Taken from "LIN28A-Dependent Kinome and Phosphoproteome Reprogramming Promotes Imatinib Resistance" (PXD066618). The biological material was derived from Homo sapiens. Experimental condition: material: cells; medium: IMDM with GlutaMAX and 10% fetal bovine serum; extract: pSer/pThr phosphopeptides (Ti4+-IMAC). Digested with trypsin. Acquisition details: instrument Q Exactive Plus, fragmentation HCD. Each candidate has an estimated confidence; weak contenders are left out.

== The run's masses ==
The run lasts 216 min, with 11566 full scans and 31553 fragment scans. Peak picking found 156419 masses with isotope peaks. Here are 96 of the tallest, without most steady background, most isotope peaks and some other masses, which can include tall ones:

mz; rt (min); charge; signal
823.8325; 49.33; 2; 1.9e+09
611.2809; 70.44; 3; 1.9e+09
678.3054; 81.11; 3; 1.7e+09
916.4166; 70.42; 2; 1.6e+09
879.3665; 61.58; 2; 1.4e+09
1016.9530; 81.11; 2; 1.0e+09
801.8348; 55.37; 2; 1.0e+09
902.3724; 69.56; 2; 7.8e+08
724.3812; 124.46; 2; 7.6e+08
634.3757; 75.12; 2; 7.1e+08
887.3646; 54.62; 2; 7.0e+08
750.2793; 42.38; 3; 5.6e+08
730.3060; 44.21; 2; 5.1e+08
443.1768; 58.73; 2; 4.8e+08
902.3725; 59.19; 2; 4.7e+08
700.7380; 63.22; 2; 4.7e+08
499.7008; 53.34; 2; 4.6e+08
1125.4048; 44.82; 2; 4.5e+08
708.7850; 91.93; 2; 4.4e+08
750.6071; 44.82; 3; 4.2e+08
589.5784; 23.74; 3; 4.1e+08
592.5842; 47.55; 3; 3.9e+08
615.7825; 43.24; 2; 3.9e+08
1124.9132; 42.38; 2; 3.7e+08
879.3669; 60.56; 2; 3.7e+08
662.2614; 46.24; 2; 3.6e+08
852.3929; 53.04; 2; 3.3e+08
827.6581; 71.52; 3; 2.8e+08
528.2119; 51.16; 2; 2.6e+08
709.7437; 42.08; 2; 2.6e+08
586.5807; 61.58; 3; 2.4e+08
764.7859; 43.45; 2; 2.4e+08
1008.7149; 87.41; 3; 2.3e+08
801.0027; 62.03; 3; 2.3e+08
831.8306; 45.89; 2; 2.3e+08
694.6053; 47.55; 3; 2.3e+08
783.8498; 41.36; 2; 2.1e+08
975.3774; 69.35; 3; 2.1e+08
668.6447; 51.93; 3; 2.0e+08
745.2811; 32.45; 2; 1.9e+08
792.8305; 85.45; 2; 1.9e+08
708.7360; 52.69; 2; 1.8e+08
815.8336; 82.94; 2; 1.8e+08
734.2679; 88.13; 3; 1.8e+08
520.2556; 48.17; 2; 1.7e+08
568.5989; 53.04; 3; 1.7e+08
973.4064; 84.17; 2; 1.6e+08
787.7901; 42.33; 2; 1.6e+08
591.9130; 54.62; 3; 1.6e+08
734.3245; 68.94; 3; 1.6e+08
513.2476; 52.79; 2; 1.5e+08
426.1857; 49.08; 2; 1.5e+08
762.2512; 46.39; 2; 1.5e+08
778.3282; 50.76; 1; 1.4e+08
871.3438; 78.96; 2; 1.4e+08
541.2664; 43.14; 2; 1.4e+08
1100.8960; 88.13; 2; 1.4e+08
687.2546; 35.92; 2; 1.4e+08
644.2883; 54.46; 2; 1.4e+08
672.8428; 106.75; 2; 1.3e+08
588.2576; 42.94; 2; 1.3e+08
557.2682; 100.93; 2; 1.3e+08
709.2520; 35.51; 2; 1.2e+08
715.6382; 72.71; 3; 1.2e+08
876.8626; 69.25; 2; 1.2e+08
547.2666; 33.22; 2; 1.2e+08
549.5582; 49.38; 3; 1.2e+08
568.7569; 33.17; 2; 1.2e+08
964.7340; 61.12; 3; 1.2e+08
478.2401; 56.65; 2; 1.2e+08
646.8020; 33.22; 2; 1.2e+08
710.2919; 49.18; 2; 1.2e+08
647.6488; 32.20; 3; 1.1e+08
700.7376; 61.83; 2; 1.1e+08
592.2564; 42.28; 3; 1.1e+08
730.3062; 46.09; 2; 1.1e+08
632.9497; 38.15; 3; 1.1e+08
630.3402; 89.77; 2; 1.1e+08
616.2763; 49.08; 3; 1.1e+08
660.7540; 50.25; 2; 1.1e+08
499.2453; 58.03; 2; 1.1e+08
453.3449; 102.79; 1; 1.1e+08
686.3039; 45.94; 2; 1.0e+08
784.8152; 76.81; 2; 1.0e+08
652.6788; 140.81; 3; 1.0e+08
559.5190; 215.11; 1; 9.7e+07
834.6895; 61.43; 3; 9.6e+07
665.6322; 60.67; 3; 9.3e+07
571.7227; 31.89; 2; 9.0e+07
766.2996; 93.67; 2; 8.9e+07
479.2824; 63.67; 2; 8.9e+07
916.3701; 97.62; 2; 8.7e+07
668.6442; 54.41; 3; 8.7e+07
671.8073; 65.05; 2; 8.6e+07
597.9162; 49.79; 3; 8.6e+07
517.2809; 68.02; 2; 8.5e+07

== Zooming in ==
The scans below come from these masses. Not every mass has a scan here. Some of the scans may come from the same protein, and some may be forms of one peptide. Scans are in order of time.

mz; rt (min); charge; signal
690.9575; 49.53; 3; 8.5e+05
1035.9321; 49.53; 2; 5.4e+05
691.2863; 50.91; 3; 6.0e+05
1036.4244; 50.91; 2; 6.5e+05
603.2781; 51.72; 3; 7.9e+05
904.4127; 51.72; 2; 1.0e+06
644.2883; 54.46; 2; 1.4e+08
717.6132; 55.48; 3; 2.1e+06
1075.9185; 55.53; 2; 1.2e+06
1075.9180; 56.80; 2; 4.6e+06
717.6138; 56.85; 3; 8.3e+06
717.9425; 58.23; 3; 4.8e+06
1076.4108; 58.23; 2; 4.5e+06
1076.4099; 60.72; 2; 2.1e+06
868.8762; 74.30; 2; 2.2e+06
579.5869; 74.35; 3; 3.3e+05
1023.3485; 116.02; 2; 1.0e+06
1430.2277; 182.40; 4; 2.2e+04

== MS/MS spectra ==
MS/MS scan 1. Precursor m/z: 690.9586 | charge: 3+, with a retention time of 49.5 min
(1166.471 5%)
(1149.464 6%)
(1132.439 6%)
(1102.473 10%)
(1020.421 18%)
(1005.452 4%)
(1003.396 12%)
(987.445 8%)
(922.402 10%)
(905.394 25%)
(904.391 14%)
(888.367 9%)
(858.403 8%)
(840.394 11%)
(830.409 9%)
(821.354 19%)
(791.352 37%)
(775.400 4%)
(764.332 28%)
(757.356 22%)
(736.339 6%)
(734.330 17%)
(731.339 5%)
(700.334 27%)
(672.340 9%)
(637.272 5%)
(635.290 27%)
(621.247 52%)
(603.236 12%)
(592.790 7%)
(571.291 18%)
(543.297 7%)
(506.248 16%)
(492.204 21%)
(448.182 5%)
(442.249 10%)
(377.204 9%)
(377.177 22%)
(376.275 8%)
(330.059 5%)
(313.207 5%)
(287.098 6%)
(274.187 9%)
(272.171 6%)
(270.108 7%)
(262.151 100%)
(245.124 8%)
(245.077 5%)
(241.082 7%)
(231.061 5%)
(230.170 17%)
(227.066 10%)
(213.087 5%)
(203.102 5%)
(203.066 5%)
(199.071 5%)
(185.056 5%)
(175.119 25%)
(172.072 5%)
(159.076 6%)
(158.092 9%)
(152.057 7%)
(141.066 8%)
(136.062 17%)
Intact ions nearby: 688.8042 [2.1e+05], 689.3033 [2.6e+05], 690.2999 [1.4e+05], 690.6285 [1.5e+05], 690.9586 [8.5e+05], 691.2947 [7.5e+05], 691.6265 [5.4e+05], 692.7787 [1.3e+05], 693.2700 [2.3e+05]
Likeliest peptide: [TMT6plex]-M[Oxidation]EEEGTEDNGLEDDSR 99%
Peak assignments: 141.066 int GT-H2O | 158.092 y1-NH3 | 159.076 int GT | 172.072 int NG | 175.119 y1 | 185.056 int DS-H2O | 203.066 int DS | 227.066 int ED-H2O | 230.170 whole tag | 231.061 int DD | 245.077 int ED | 245.124 y2-NH3 | 262.151 y2 | 287.098 int DNG | 377.177 y3 | 377.204 b1 | 442.249 b2-CH4SO | 492.204 y4 | 506.248 b2 | 571.291 b3-CH4SO | 603.236 y5-H2O | 621.247 y5 | 635.290 b3 | 700.334 b4-CH4SO | 734.330 y6 | 736.339 a4 | 757.356 b5-CH4SO | 764.332 b4 | 791.352 y7 | 821.354 b5 | 858.403 b6-CH4SO | 888.367 y8-NH3 | 904.391 b6-H2O | 905.394 y8 | 922.402 b6 | 987.445 b7-CH4SO | 1003.396 y9-NH3 | 1020.421 y9 | 1102.473 b8-CH4SO | 1132.439 y10-NH3 | 1149.464 y10 | 1166.471 b8

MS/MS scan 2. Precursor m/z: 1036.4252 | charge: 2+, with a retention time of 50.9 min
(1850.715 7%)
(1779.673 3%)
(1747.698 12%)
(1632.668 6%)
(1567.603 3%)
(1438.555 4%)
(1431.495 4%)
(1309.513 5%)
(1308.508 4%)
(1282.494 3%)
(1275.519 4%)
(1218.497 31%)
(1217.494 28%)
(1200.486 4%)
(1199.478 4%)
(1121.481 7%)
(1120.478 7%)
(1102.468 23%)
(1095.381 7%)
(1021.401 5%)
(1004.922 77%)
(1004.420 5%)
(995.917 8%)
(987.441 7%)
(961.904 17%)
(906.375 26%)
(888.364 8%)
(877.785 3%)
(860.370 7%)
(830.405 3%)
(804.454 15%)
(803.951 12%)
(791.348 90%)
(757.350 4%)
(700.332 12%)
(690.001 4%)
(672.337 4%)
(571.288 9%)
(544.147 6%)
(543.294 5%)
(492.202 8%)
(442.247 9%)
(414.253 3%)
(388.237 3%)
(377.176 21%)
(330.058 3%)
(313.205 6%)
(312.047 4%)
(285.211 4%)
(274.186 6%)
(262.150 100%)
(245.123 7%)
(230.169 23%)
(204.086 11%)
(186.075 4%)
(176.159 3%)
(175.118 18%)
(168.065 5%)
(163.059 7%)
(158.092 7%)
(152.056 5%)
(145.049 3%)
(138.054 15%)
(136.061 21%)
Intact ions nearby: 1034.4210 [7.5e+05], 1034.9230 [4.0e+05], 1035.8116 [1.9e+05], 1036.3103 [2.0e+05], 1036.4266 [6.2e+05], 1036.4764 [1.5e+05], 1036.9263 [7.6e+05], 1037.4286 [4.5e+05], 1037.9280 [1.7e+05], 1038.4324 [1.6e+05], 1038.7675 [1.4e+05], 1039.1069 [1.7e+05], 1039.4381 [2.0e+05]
Relative to scan 1, this peptide measures about 0.98 Da heavier. Recurring here: scan 1's y1, y2, y3, y4 and y7. Shifted by that mass: that scan's y8 to 906.375, y9 to 1021.401.
Likeliest peptide: [TMT6plex]-M[Oxidation]EEEGTEDN[Deamidated]GLEDDSR 99%
Peak assignments: 158.092 y1-NH3 | 175.118 y1 | 230.169 whole tag | 245.123 y2-NH3 | 262.150 y2 | 377.176 y3 | 442.247 b2-CH4SO | 492.202 y4 | 571.288 b3-CH4SO | 700.332 b4-CH4SO | 757.350 b5-CH4SO | 791.348 y7 | 888.364 y8-H2O | 906.375 y8 | 987.441 b7-CH4SO | 1004.420 precursor-CH4SO++ | 1021.401 y9 | 1102.468 b8-CH4SO | 1217.494 b9-CH4SO | 1218.497 b9-CH4SO isotope | 1308.508 y12 | 1309.513 y12 isotope

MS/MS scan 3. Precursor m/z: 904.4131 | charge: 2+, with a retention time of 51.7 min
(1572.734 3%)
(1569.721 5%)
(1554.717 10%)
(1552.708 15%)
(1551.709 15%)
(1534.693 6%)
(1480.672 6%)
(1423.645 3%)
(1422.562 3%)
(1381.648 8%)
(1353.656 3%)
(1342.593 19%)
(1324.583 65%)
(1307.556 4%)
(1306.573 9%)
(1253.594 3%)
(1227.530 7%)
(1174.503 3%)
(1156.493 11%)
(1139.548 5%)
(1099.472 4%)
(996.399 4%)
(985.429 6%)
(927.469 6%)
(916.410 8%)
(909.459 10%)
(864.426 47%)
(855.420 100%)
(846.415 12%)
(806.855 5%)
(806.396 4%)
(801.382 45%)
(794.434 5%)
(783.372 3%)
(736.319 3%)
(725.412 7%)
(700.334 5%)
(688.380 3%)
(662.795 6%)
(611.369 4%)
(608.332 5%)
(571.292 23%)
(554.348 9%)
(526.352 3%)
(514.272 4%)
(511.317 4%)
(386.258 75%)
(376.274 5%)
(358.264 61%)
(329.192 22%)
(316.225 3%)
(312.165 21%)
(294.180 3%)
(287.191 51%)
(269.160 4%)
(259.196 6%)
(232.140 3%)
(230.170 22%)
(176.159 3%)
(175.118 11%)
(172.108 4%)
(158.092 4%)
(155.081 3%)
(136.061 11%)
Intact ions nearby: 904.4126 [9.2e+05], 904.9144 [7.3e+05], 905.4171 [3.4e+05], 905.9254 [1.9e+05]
Likeliest peptide: [TMT6plex]-GVPAGNS[Phospho]DTEGGQPGR 99%
Peak assignments: 155.081 int PG | 158.092 y1-NH3 | 175.118 y1 | 230.170 whole tag | 232.140 y2 | 259.196 a1 | 287.191 b1 | 312.165 y3-NH3 | 329.192 y3 | 358.264 a2 | 386.258 b2 | 514.272 y5 | 526.352 a4 | 554.348 b4 | 571.292 y6 | 611.369 b5 | 662.795 y14-H3PO4++ | 700.334 y7 | 725.412 b6 | 783.372 y8-H2O | 794.434 b7-H3PO4 | 801.382 y8 | 855.420 precursor-H3PO4++ | 909.459 b8-H3PO4 | 916.410 y9 | 985.429 y10-H3PO4 | 1099.472 y11-H3PO4 | 1139.548 b10-H3PO4 | 1156.493 y12-H3PO4 | 1227.530 y13-H3PO4 | 1253.594 b12-H3PO4 | 1324.583 y14-H3PO4 | 1381.648 b13-H3PO4 | 1422.562 y14 | 1423.645 y15-H3PO4

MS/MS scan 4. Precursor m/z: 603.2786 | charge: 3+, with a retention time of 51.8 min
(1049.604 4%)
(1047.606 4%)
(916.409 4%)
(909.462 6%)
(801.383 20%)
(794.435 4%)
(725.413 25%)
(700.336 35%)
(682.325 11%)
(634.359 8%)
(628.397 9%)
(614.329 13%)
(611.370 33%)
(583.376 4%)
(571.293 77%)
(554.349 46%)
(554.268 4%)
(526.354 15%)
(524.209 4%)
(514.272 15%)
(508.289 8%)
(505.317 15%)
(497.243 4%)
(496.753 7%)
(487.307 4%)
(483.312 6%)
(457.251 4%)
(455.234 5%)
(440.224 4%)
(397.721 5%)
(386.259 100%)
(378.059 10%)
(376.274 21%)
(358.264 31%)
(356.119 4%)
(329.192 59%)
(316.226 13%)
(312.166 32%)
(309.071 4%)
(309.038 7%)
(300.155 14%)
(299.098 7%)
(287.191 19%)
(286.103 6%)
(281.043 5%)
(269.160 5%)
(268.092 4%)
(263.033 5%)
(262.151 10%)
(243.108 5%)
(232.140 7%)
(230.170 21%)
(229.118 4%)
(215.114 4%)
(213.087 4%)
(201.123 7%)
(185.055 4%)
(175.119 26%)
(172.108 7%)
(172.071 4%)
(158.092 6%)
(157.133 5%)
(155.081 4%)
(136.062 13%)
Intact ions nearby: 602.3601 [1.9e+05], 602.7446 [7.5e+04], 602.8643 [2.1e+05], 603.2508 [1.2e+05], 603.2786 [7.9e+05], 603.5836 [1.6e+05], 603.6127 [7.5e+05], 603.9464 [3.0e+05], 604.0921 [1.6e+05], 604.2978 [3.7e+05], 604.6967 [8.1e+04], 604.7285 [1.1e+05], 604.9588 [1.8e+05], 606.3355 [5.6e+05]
Same neutral mass as scan 3, in a different charge state and at about the same time. The peaks in common include scan 3's y1, y2, y3, y5, y6, y7, y8 and y9.
Likeliest peptide: [TMT6plex]-GVPAGNS[Phospho]DTEGGQPGR 99%
Peak assignments: 155.081 int PG | 158.092 y1-NH3 | 172.071 int GN | 175.119 y1 | 215.114 y2-NH3 | 230.170 whole tag | 232.140 y2 | 243.108 int AGN | 287.191 b1 | 312.166 y3-NH3 | 329.192 y3 | 358.264 a2 | 386.259 b2 | 440.224 y4-NH3 | 457.251 y4 | 483.312 b3 | 497.243 y5-NH3 | 514.272 y5 | 526.354 a4 | 554.268 y6-NH3 | 554.349 b4 | 571.293 y6 | 583.376 a5 | 611.370 b5 | 682.325 y7-H2O | 700.336 y7 | 725.413 b6 | 794.435 b7-H3PO4 | 801.383 y8 | 909.462 b8-H3PO4 | 916.409 y9

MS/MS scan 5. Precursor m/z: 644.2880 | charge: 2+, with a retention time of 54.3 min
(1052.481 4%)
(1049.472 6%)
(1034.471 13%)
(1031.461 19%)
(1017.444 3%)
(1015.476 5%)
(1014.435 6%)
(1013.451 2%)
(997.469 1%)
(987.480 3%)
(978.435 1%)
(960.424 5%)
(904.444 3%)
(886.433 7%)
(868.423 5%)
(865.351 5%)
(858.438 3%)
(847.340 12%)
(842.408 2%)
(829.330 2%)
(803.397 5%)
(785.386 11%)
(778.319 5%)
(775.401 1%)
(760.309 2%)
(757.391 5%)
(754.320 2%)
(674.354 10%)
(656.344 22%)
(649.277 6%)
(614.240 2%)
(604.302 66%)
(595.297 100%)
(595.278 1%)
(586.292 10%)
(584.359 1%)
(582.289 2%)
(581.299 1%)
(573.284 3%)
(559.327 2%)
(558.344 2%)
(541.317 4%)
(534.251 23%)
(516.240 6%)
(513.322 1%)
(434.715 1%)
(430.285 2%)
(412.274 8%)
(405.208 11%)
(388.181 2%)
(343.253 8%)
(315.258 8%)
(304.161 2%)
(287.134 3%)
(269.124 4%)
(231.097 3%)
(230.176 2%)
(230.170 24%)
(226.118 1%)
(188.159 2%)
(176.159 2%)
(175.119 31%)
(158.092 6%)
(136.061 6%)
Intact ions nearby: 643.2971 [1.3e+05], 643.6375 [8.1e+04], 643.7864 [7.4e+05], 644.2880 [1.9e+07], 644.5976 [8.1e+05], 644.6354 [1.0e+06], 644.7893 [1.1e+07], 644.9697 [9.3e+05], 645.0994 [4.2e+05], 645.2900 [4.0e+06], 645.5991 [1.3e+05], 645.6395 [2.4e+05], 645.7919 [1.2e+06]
Likeliest peptide: [TMT6plex]-IS[Phospho]EDETER 99%
Peak assignments: 158.092 y1-NH3 | 175.119 y1 | 230.170 whole tag | 231.097 int ET | 287.134 y2-NH3 | 304.161 y2 | 315.258 a1 | 343.253 b1 | 388.181 y3-NH3 | 405.208 y3 | 412.274 b2-H3PO4 | 516.240 y4-H2O | 534.251 y4 | 541.317 b3-H3PO4 | 595.297 precursor-H3PO4++ | 649.277 y5 | 656.344 b4-H3PO4 | 754.320 b4 | 760.309 y6-H2O | 778.319 y6 | 785.386 b5-H3PO4 | 847.340 y7-H3PO4 | 865.351 b5-H2O | 886.433 b6-H3PO4 | 1015.476 b7-H3PO4

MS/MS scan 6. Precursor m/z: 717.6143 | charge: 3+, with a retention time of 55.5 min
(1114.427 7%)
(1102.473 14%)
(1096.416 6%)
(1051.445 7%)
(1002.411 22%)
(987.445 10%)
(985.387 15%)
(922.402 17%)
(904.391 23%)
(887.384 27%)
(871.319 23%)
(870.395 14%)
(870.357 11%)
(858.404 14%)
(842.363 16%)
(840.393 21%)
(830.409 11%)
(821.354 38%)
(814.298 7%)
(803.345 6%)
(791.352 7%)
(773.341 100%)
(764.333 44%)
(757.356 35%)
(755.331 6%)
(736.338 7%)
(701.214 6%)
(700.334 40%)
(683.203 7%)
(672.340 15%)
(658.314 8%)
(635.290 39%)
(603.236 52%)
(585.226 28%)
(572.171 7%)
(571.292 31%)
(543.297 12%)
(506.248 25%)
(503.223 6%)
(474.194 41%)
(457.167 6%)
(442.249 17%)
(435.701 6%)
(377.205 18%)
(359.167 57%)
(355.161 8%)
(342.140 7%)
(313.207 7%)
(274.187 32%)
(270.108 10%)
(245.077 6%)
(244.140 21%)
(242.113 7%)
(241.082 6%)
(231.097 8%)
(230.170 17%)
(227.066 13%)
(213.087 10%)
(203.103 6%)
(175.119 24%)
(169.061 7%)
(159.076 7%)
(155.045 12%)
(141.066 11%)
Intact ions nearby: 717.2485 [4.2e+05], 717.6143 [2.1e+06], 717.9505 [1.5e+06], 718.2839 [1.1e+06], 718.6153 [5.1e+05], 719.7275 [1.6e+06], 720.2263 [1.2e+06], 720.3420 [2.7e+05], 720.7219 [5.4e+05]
Against scan 1, the neutral mass is about 79.97 Da heavier. Recurring here: scan 1's b1, b2, b3, b4, b5, b6 and y1. Moved by the same mass: that scan's y4 to 572.171, y5 to 701.214, y6 to 814.298, y7 to 871.319.
Likeliest peptide: [TMT6plex]-M[Oxidation]EEEGTEDNGLEDDS[Phospho]R 99%
Peak assignments: 141.066 int GT-H2O | 159.076 int GT | 175.119 y1 | 203.103 int TE-CO | 213.087 int TE-H2O | 227.066 int ED-H2O | 230.170 whole tag | 231.097 int TE | 244.140 y2-H3PO4 | 245.077 int ED | 359.167 y3-H3PO4 | 377.205 b1 | 442.249 b2-CH4SO | 474.194 y4-H3PO4 | 506.248 b2 | 571.292 b3-CH4SO | 572.171 y4 | 603.236 y5-H3PO4 | 635.290 b3 | 683.203 y5-H2O | 700.334 b4-CH4SO | 701.214 y5 | 736.338 a4 | 757.356 b5-CH4SO | 764.333 b4 | 773.341 y7-H3PO4 | 803.345 b5-H2O | 814.298 y6 | 821.354 b5 | 858.404 b6-CH4SO | 871.319 y7 | 887.384 y8-H3PO4 | 904.391 b6-H2O | 922.402 b6 | 987.445 b7-CH4SO | 1002.411 y9-H3PO4 | 1051.445 b7 | 1102.473 b8-CH4SO

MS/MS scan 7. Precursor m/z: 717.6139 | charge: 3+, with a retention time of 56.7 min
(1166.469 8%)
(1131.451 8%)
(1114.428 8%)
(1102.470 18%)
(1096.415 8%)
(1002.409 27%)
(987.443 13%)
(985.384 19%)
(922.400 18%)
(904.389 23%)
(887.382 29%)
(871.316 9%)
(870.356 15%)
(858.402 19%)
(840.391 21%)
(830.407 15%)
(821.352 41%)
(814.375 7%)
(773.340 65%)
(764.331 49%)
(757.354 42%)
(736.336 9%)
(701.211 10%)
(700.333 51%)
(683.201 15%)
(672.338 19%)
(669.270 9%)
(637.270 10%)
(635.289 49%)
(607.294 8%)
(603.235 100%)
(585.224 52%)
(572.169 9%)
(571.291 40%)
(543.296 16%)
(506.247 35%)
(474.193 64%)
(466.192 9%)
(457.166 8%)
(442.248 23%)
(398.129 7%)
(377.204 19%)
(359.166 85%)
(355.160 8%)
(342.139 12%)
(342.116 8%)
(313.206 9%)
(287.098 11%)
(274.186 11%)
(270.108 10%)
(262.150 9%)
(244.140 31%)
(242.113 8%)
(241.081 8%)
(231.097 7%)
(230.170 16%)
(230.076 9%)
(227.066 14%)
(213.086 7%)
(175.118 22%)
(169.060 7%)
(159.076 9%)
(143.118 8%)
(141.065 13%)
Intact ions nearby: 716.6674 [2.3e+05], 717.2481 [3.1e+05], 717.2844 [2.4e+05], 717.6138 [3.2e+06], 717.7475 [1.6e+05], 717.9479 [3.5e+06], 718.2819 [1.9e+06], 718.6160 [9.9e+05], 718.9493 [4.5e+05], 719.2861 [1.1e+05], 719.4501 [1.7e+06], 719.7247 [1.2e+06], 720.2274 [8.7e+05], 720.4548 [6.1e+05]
Same precursor as scan 6. Shared peaks include that scan's b3, b4, b5, b6, y1, y4, y5 and y7.
Likeliest peptide: [TMT6plex]-M[Oxidation]EEEGTEDNGLEDDS[Phospho]R 99%
Peak assignments: 141.065 int GT-H2O | 159.076 int GT | 175.118 y1 | 213.086 int TE-H2O | 230.076 int DN | 230.170 whole tag | 231.097 int TE | 244.140 y2-H3PO4 | 287.098 int DNG | 342.116 y2 | 359.166 y3-H3PO4 | 377.204 b1 | 442.248 b2-CH4SO | 474.193 y4-H3PO4 | 506.247 b2 | 571.291 b3-CH4SO | 572.169 y4 | 603.235 y5-H3PO4 | 607.294 a3 | 635.289 b3 | 683.201 y5-H2O | 700.333 b4-CH4SO | 701.211 y5 | 736.336 a4 | 757.354 b5-CH4SO | 764.331 b4 | 773.340 y7-H3PO4 | 821.352 b5 | 858.402 b6-CH4SO | 871.316 y7 | 887.382 y8-H3PO4 | 904.389 b6-H2O | 922.400 b6 | 987.443 b7-CH4SO | 1002.409 y9-H3PO4 | 1102.470 b8-CH4SO | 1131.451 y10-H3PO4 | 1166.469 b8

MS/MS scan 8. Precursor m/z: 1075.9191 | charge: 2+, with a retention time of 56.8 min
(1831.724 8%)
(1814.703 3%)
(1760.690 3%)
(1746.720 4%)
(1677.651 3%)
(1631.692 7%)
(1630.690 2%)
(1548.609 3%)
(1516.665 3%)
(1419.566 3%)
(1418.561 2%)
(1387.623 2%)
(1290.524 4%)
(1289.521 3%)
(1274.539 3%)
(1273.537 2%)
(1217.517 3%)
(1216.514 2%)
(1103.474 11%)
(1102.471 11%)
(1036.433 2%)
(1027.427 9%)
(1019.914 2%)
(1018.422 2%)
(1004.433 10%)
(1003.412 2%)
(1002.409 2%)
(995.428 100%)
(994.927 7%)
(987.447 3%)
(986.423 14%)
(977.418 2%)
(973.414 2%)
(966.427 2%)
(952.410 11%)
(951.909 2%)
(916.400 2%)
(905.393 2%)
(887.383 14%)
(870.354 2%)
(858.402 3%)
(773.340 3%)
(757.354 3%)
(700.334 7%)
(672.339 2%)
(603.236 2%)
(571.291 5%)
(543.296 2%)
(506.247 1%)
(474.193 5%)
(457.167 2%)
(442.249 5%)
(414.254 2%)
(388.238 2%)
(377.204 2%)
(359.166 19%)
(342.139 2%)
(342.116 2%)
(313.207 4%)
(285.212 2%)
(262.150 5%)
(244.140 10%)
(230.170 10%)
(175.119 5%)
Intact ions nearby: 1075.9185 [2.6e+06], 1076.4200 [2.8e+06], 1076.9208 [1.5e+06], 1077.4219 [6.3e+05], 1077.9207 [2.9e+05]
Same neutral mass as scan 6, in a different charge state. Recurring here: scan 6's b1, b2 and y1.
Likeliest peptide: [TMT6plex]-M[Oxidation]EEEGTEDNGLEDDS[Phospho]R 99%
Peak assignments: 175.119 y1 | 230.170 whole tag | 244.140 y2-H3PO4 | 342.116 y2 | 359.166 y3-H3PO4 | 377.204 b1 | 442.249 b2-CH4SO | 474.193 y4-H3PO4 | 506.247 b2 | 571.291 b3-CH4SO | 603.236 y5-H3PO4 | 700.334 b4-CH4SO | 757.354 b5-CH4SO | 773.340 y7-H3PO4 | 858.402 b6-CH4SO | 887.383 y8-H3PO4 | 987.447 b7-CH4SO | 1002.409 y9-H3PO4 | 1102.471 b8-CH4SO | 1103.474 b8-CH4SO isotope | 1216.514 b9-CH4SO | 1217.517 b9-CH4SO isotope | 1273.537 b10-CH4SO | 1289.521 y12-H3PO4 | 1418.561 y13-H3PO4 | 1419.566 y13-H3PO4 isotope | 1630.690 b13-CH4SO | 1677.651 b13-NH3

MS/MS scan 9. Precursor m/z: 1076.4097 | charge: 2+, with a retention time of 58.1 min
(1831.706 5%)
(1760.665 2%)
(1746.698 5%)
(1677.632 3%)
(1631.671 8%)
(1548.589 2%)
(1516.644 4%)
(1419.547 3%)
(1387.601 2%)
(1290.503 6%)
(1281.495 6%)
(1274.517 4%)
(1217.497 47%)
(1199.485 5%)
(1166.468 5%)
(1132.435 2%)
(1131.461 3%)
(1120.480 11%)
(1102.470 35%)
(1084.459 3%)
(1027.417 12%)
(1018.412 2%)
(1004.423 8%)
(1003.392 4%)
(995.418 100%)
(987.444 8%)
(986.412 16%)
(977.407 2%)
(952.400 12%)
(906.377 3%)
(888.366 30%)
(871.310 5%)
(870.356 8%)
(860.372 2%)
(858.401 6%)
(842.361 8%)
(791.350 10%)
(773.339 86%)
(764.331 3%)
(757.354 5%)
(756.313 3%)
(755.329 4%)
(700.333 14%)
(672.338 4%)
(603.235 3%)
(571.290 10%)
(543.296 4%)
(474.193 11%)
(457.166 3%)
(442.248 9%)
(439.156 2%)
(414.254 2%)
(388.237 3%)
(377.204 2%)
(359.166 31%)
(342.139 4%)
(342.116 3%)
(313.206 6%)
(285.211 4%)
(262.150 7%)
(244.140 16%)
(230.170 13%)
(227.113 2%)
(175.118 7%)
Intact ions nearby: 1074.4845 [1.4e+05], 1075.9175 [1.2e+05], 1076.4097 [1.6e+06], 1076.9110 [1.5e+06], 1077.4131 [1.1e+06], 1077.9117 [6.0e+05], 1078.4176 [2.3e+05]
Relative to scan 8, the neutral mass is about 0.98 Da heavier. Recurring here: that scan's b1, y1 and y2.
Likeliest peptide: [TMT6plex]-M[Oxidation]EEEGTEDN[Deamidated]GLEDDS[Phospho]R 90%
Peak assignments: 175.118 y1 | 230.170 whole tag | 244.140 y2-H3PO4 | 342.116 y2 | 359.166 y3-H3PO4 | 377.204 b1 | 442.248 b2-CH4SO | 474.193 y4-H3PO4 | 571.290 b3-CH4SO | 603.235 y5-H3PO4 | 700.333 b4-CH4SO | 757.354 b5-CH4SO | 764.331 b4 | 773.339 y7-H3PO4 | 858.401 b6-CH4SO | 871.310 y7 | 888.366 y8-H3PO4 | 987.444 b7-CH4SO | 1003.392 y9-H3PO4 | 1027.417 precursor-H3PO4++ | 1102.470 b8-CH4SO | 1132.435 y10-H3PO4 | 1166.468 b8 | 1217.497 b9-CH4SO | 1274.517 b10-CH4SO | 1281.495 b9 | 1290.503 y12-H3PO4 | 1387.601 b11-CH4SO | 1419.547 y13-H3PO4 | 1516.644 b12-CH4SO | 1548.589 y14-H3PO4 | 1631.671 b13-CH4SO | 1746.698 b14-CH4SO

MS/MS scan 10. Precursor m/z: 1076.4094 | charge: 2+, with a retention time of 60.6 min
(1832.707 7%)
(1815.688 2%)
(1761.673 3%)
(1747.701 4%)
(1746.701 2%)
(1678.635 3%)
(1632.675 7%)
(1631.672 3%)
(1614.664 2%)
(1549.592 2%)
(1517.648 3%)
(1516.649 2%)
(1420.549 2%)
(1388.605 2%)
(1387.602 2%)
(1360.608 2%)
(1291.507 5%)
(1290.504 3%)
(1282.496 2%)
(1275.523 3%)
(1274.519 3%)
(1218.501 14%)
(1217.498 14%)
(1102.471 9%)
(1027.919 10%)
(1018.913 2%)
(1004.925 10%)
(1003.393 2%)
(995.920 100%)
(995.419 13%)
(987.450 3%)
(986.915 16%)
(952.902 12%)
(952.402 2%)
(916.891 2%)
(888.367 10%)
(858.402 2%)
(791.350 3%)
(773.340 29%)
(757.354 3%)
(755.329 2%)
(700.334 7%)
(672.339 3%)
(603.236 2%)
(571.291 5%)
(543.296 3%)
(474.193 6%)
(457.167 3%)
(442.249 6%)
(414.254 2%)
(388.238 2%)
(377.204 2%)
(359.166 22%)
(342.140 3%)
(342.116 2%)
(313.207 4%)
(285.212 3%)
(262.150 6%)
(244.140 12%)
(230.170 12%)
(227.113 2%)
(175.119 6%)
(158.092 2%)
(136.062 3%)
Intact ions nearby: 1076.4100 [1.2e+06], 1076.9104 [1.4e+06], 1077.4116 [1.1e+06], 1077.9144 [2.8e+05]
Likeliest peptide: [TMT6plex]-M[Oxidation]EEEGT[Phospho]EDN[Deamidated]GLEDDSR 50%
Peak assignments: 158.092 y1-NH3 | 175.119 y1 | 230.170 whole tag | 244.140 y2-H2O | 262.150 y2 | 359.166 y3-H2O | 377.204 b1 | 442.249 b2-CH4SO | 474.193 y4-H2O | 571.291 b3-CH4SO | 603.236 y5-H2O | 700.334 b4-CH4SO | 757.354 b5-CH4SO | 773.340 y7-H2O | 791.350 y7 | 888.367 y8-H2O | 1003.393 y9-H2O | 1290.504 y12-H3PO4 | 1291.507 y12-H3PO4 isotope

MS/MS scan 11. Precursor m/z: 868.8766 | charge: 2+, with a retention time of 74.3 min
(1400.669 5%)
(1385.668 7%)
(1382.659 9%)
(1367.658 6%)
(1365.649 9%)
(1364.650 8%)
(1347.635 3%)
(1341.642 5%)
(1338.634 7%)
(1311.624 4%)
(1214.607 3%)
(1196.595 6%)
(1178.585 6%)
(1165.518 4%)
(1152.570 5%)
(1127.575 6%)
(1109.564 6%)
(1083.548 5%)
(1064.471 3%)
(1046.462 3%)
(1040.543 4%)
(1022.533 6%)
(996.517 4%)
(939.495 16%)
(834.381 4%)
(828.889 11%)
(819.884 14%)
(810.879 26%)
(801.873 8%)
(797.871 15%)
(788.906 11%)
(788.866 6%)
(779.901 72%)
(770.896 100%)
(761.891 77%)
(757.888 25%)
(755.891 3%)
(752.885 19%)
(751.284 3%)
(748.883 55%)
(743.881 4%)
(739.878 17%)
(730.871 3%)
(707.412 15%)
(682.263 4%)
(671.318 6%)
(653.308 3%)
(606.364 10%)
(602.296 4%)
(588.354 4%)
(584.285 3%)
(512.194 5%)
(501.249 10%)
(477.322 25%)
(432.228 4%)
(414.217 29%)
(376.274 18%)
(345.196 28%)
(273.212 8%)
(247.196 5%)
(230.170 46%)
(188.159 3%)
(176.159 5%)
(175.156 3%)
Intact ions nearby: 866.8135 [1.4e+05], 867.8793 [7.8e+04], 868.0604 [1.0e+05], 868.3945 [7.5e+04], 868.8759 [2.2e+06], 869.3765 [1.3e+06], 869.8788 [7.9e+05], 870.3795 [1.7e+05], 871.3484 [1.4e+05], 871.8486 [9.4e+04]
Likeliest peptide: [TMT6plex]-DS[Phospho]STS[Phospho]YTETK[TMT6plex] 95%
Peak assignments: 230.170 whole tag | 345.196 b1 | 376.274 y1 | 414.217 b2-H3PO4 | 477.322 y2 | 501.249 b3-H3PO4 | 512.194 b2 | 588.354 y3-H2O | 602.296 b4-H3PO4 | 606.364 y3 | 682.263 b4-H2O | 707.412 y4 | 819.884 precursor-H3PO4++ | 939.495 y6-H3PO4 | 1040.543 y7-H3PO4 | 1127.575 y8-H3PO4

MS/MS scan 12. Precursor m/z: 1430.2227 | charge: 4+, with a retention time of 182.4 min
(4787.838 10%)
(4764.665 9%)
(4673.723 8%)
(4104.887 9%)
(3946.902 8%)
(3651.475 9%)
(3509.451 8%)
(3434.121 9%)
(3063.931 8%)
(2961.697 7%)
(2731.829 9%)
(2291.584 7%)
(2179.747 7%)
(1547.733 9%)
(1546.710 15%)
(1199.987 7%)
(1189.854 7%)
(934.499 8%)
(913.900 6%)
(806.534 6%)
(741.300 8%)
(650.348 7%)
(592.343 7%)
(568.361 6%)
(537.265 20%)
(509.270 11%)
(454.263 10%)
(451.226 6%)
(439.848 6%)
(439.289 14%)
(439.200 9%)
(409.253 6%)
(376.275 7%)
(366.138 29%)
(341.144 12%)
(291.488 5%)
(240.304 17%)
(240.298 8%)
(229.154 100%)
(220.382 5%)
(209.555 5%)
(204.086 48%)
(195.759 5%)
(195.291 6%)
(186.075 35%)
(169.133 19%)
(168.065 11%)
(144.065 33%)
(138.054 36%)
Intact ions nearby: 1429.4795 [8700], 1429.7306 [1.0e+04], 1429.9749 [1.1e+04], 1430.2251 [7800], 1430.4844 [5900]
Likeliest peptide: unassigned

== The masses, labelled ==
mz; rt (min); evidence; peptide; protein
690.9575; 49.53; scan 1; [TMT6plex]-M[Oxidation]EEEGTEDNGLEDDSR; SAFB2
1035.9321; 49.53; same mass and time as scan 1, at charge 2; [TMT6plex]-M[Oxidation]EEEGTEDNGLEDDSR; SAFB2
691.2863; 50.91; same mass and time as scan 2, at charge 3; [TMT6plex]-M[Oxidation]EEEGTEDN[Deamidated]GLEDDSR; SAFB2
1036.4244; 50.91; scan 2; [TMT6plex]-M[Oxidation]EEEGTEDN[Deamidated]GLEDDSR; SAFB2
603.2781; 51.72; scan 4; [TMT6plex]-GVPAGNS[Phospho]DTEGGQPGR; ACIN1
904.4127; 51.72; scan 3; [TMT6plex]-GVPAGNS[Phospho]DTEGGQPGR; ACIN1
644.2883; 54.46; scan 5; [TMT6plex]-IS[Phospho]EDETER; ACIN1
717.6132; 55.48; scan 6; [TMT6plex]-M[Oxidation]EEEGTEDNGLEDDS[Phospho]R; SAFB2
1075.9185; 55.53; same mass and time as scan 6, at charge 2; [TMT6plex]-M[Oxidation]EEEGTEDNGLEDDS[Phospho]R; SAFB2
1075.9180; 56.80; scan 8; [TMT6plex]-M[Oxidation]EEEGTEDNGLEDDS[Phospho]R; SAFB2
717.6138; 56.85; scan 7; [TMT6plex]-M[Oxidation]EEEGTEDNGLEDDS[Phospho]R; SAFB2
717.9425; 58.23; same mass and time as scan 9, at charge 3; [TMT6plex]-M[Oxidation]EEEGTEDN[Deamidated]GLEDDS[Phospho]R; SAFB2
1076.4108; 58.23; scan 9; [TMT6plex]-M[Oxidation]EEEGTEDN[Deamidated]GLEDDS[Phospho]R; SAFB2
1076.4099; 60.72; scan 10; [TMT6plex]-M[Oxidation]EEEGT[Phospho]EDN[Deamidated]GLEDDSR (only a guess); SAFB2, if the peptide is right
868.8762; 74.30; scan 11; [TMT6plex]-DS[Phospho]STS[Phospho]YTETK[TMT6plex]; ACIN1
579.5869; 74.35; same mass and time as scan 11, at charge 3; [TMT6plex]-DS[Phospho]STS[Phospho]YTETK[TMT6plex]; ACIN1
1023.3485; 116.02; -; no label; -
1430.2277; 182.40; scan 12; no label; -

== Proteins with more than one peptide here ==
- Scans 3, 4, 5 and 11: 3 peptides of Apoptotic chromatin condensation inducer in the nucleus (ACIN1, Q9UKV3). These scans cover residues 663-672, 832-847 and 897-904 of its 1341 residues.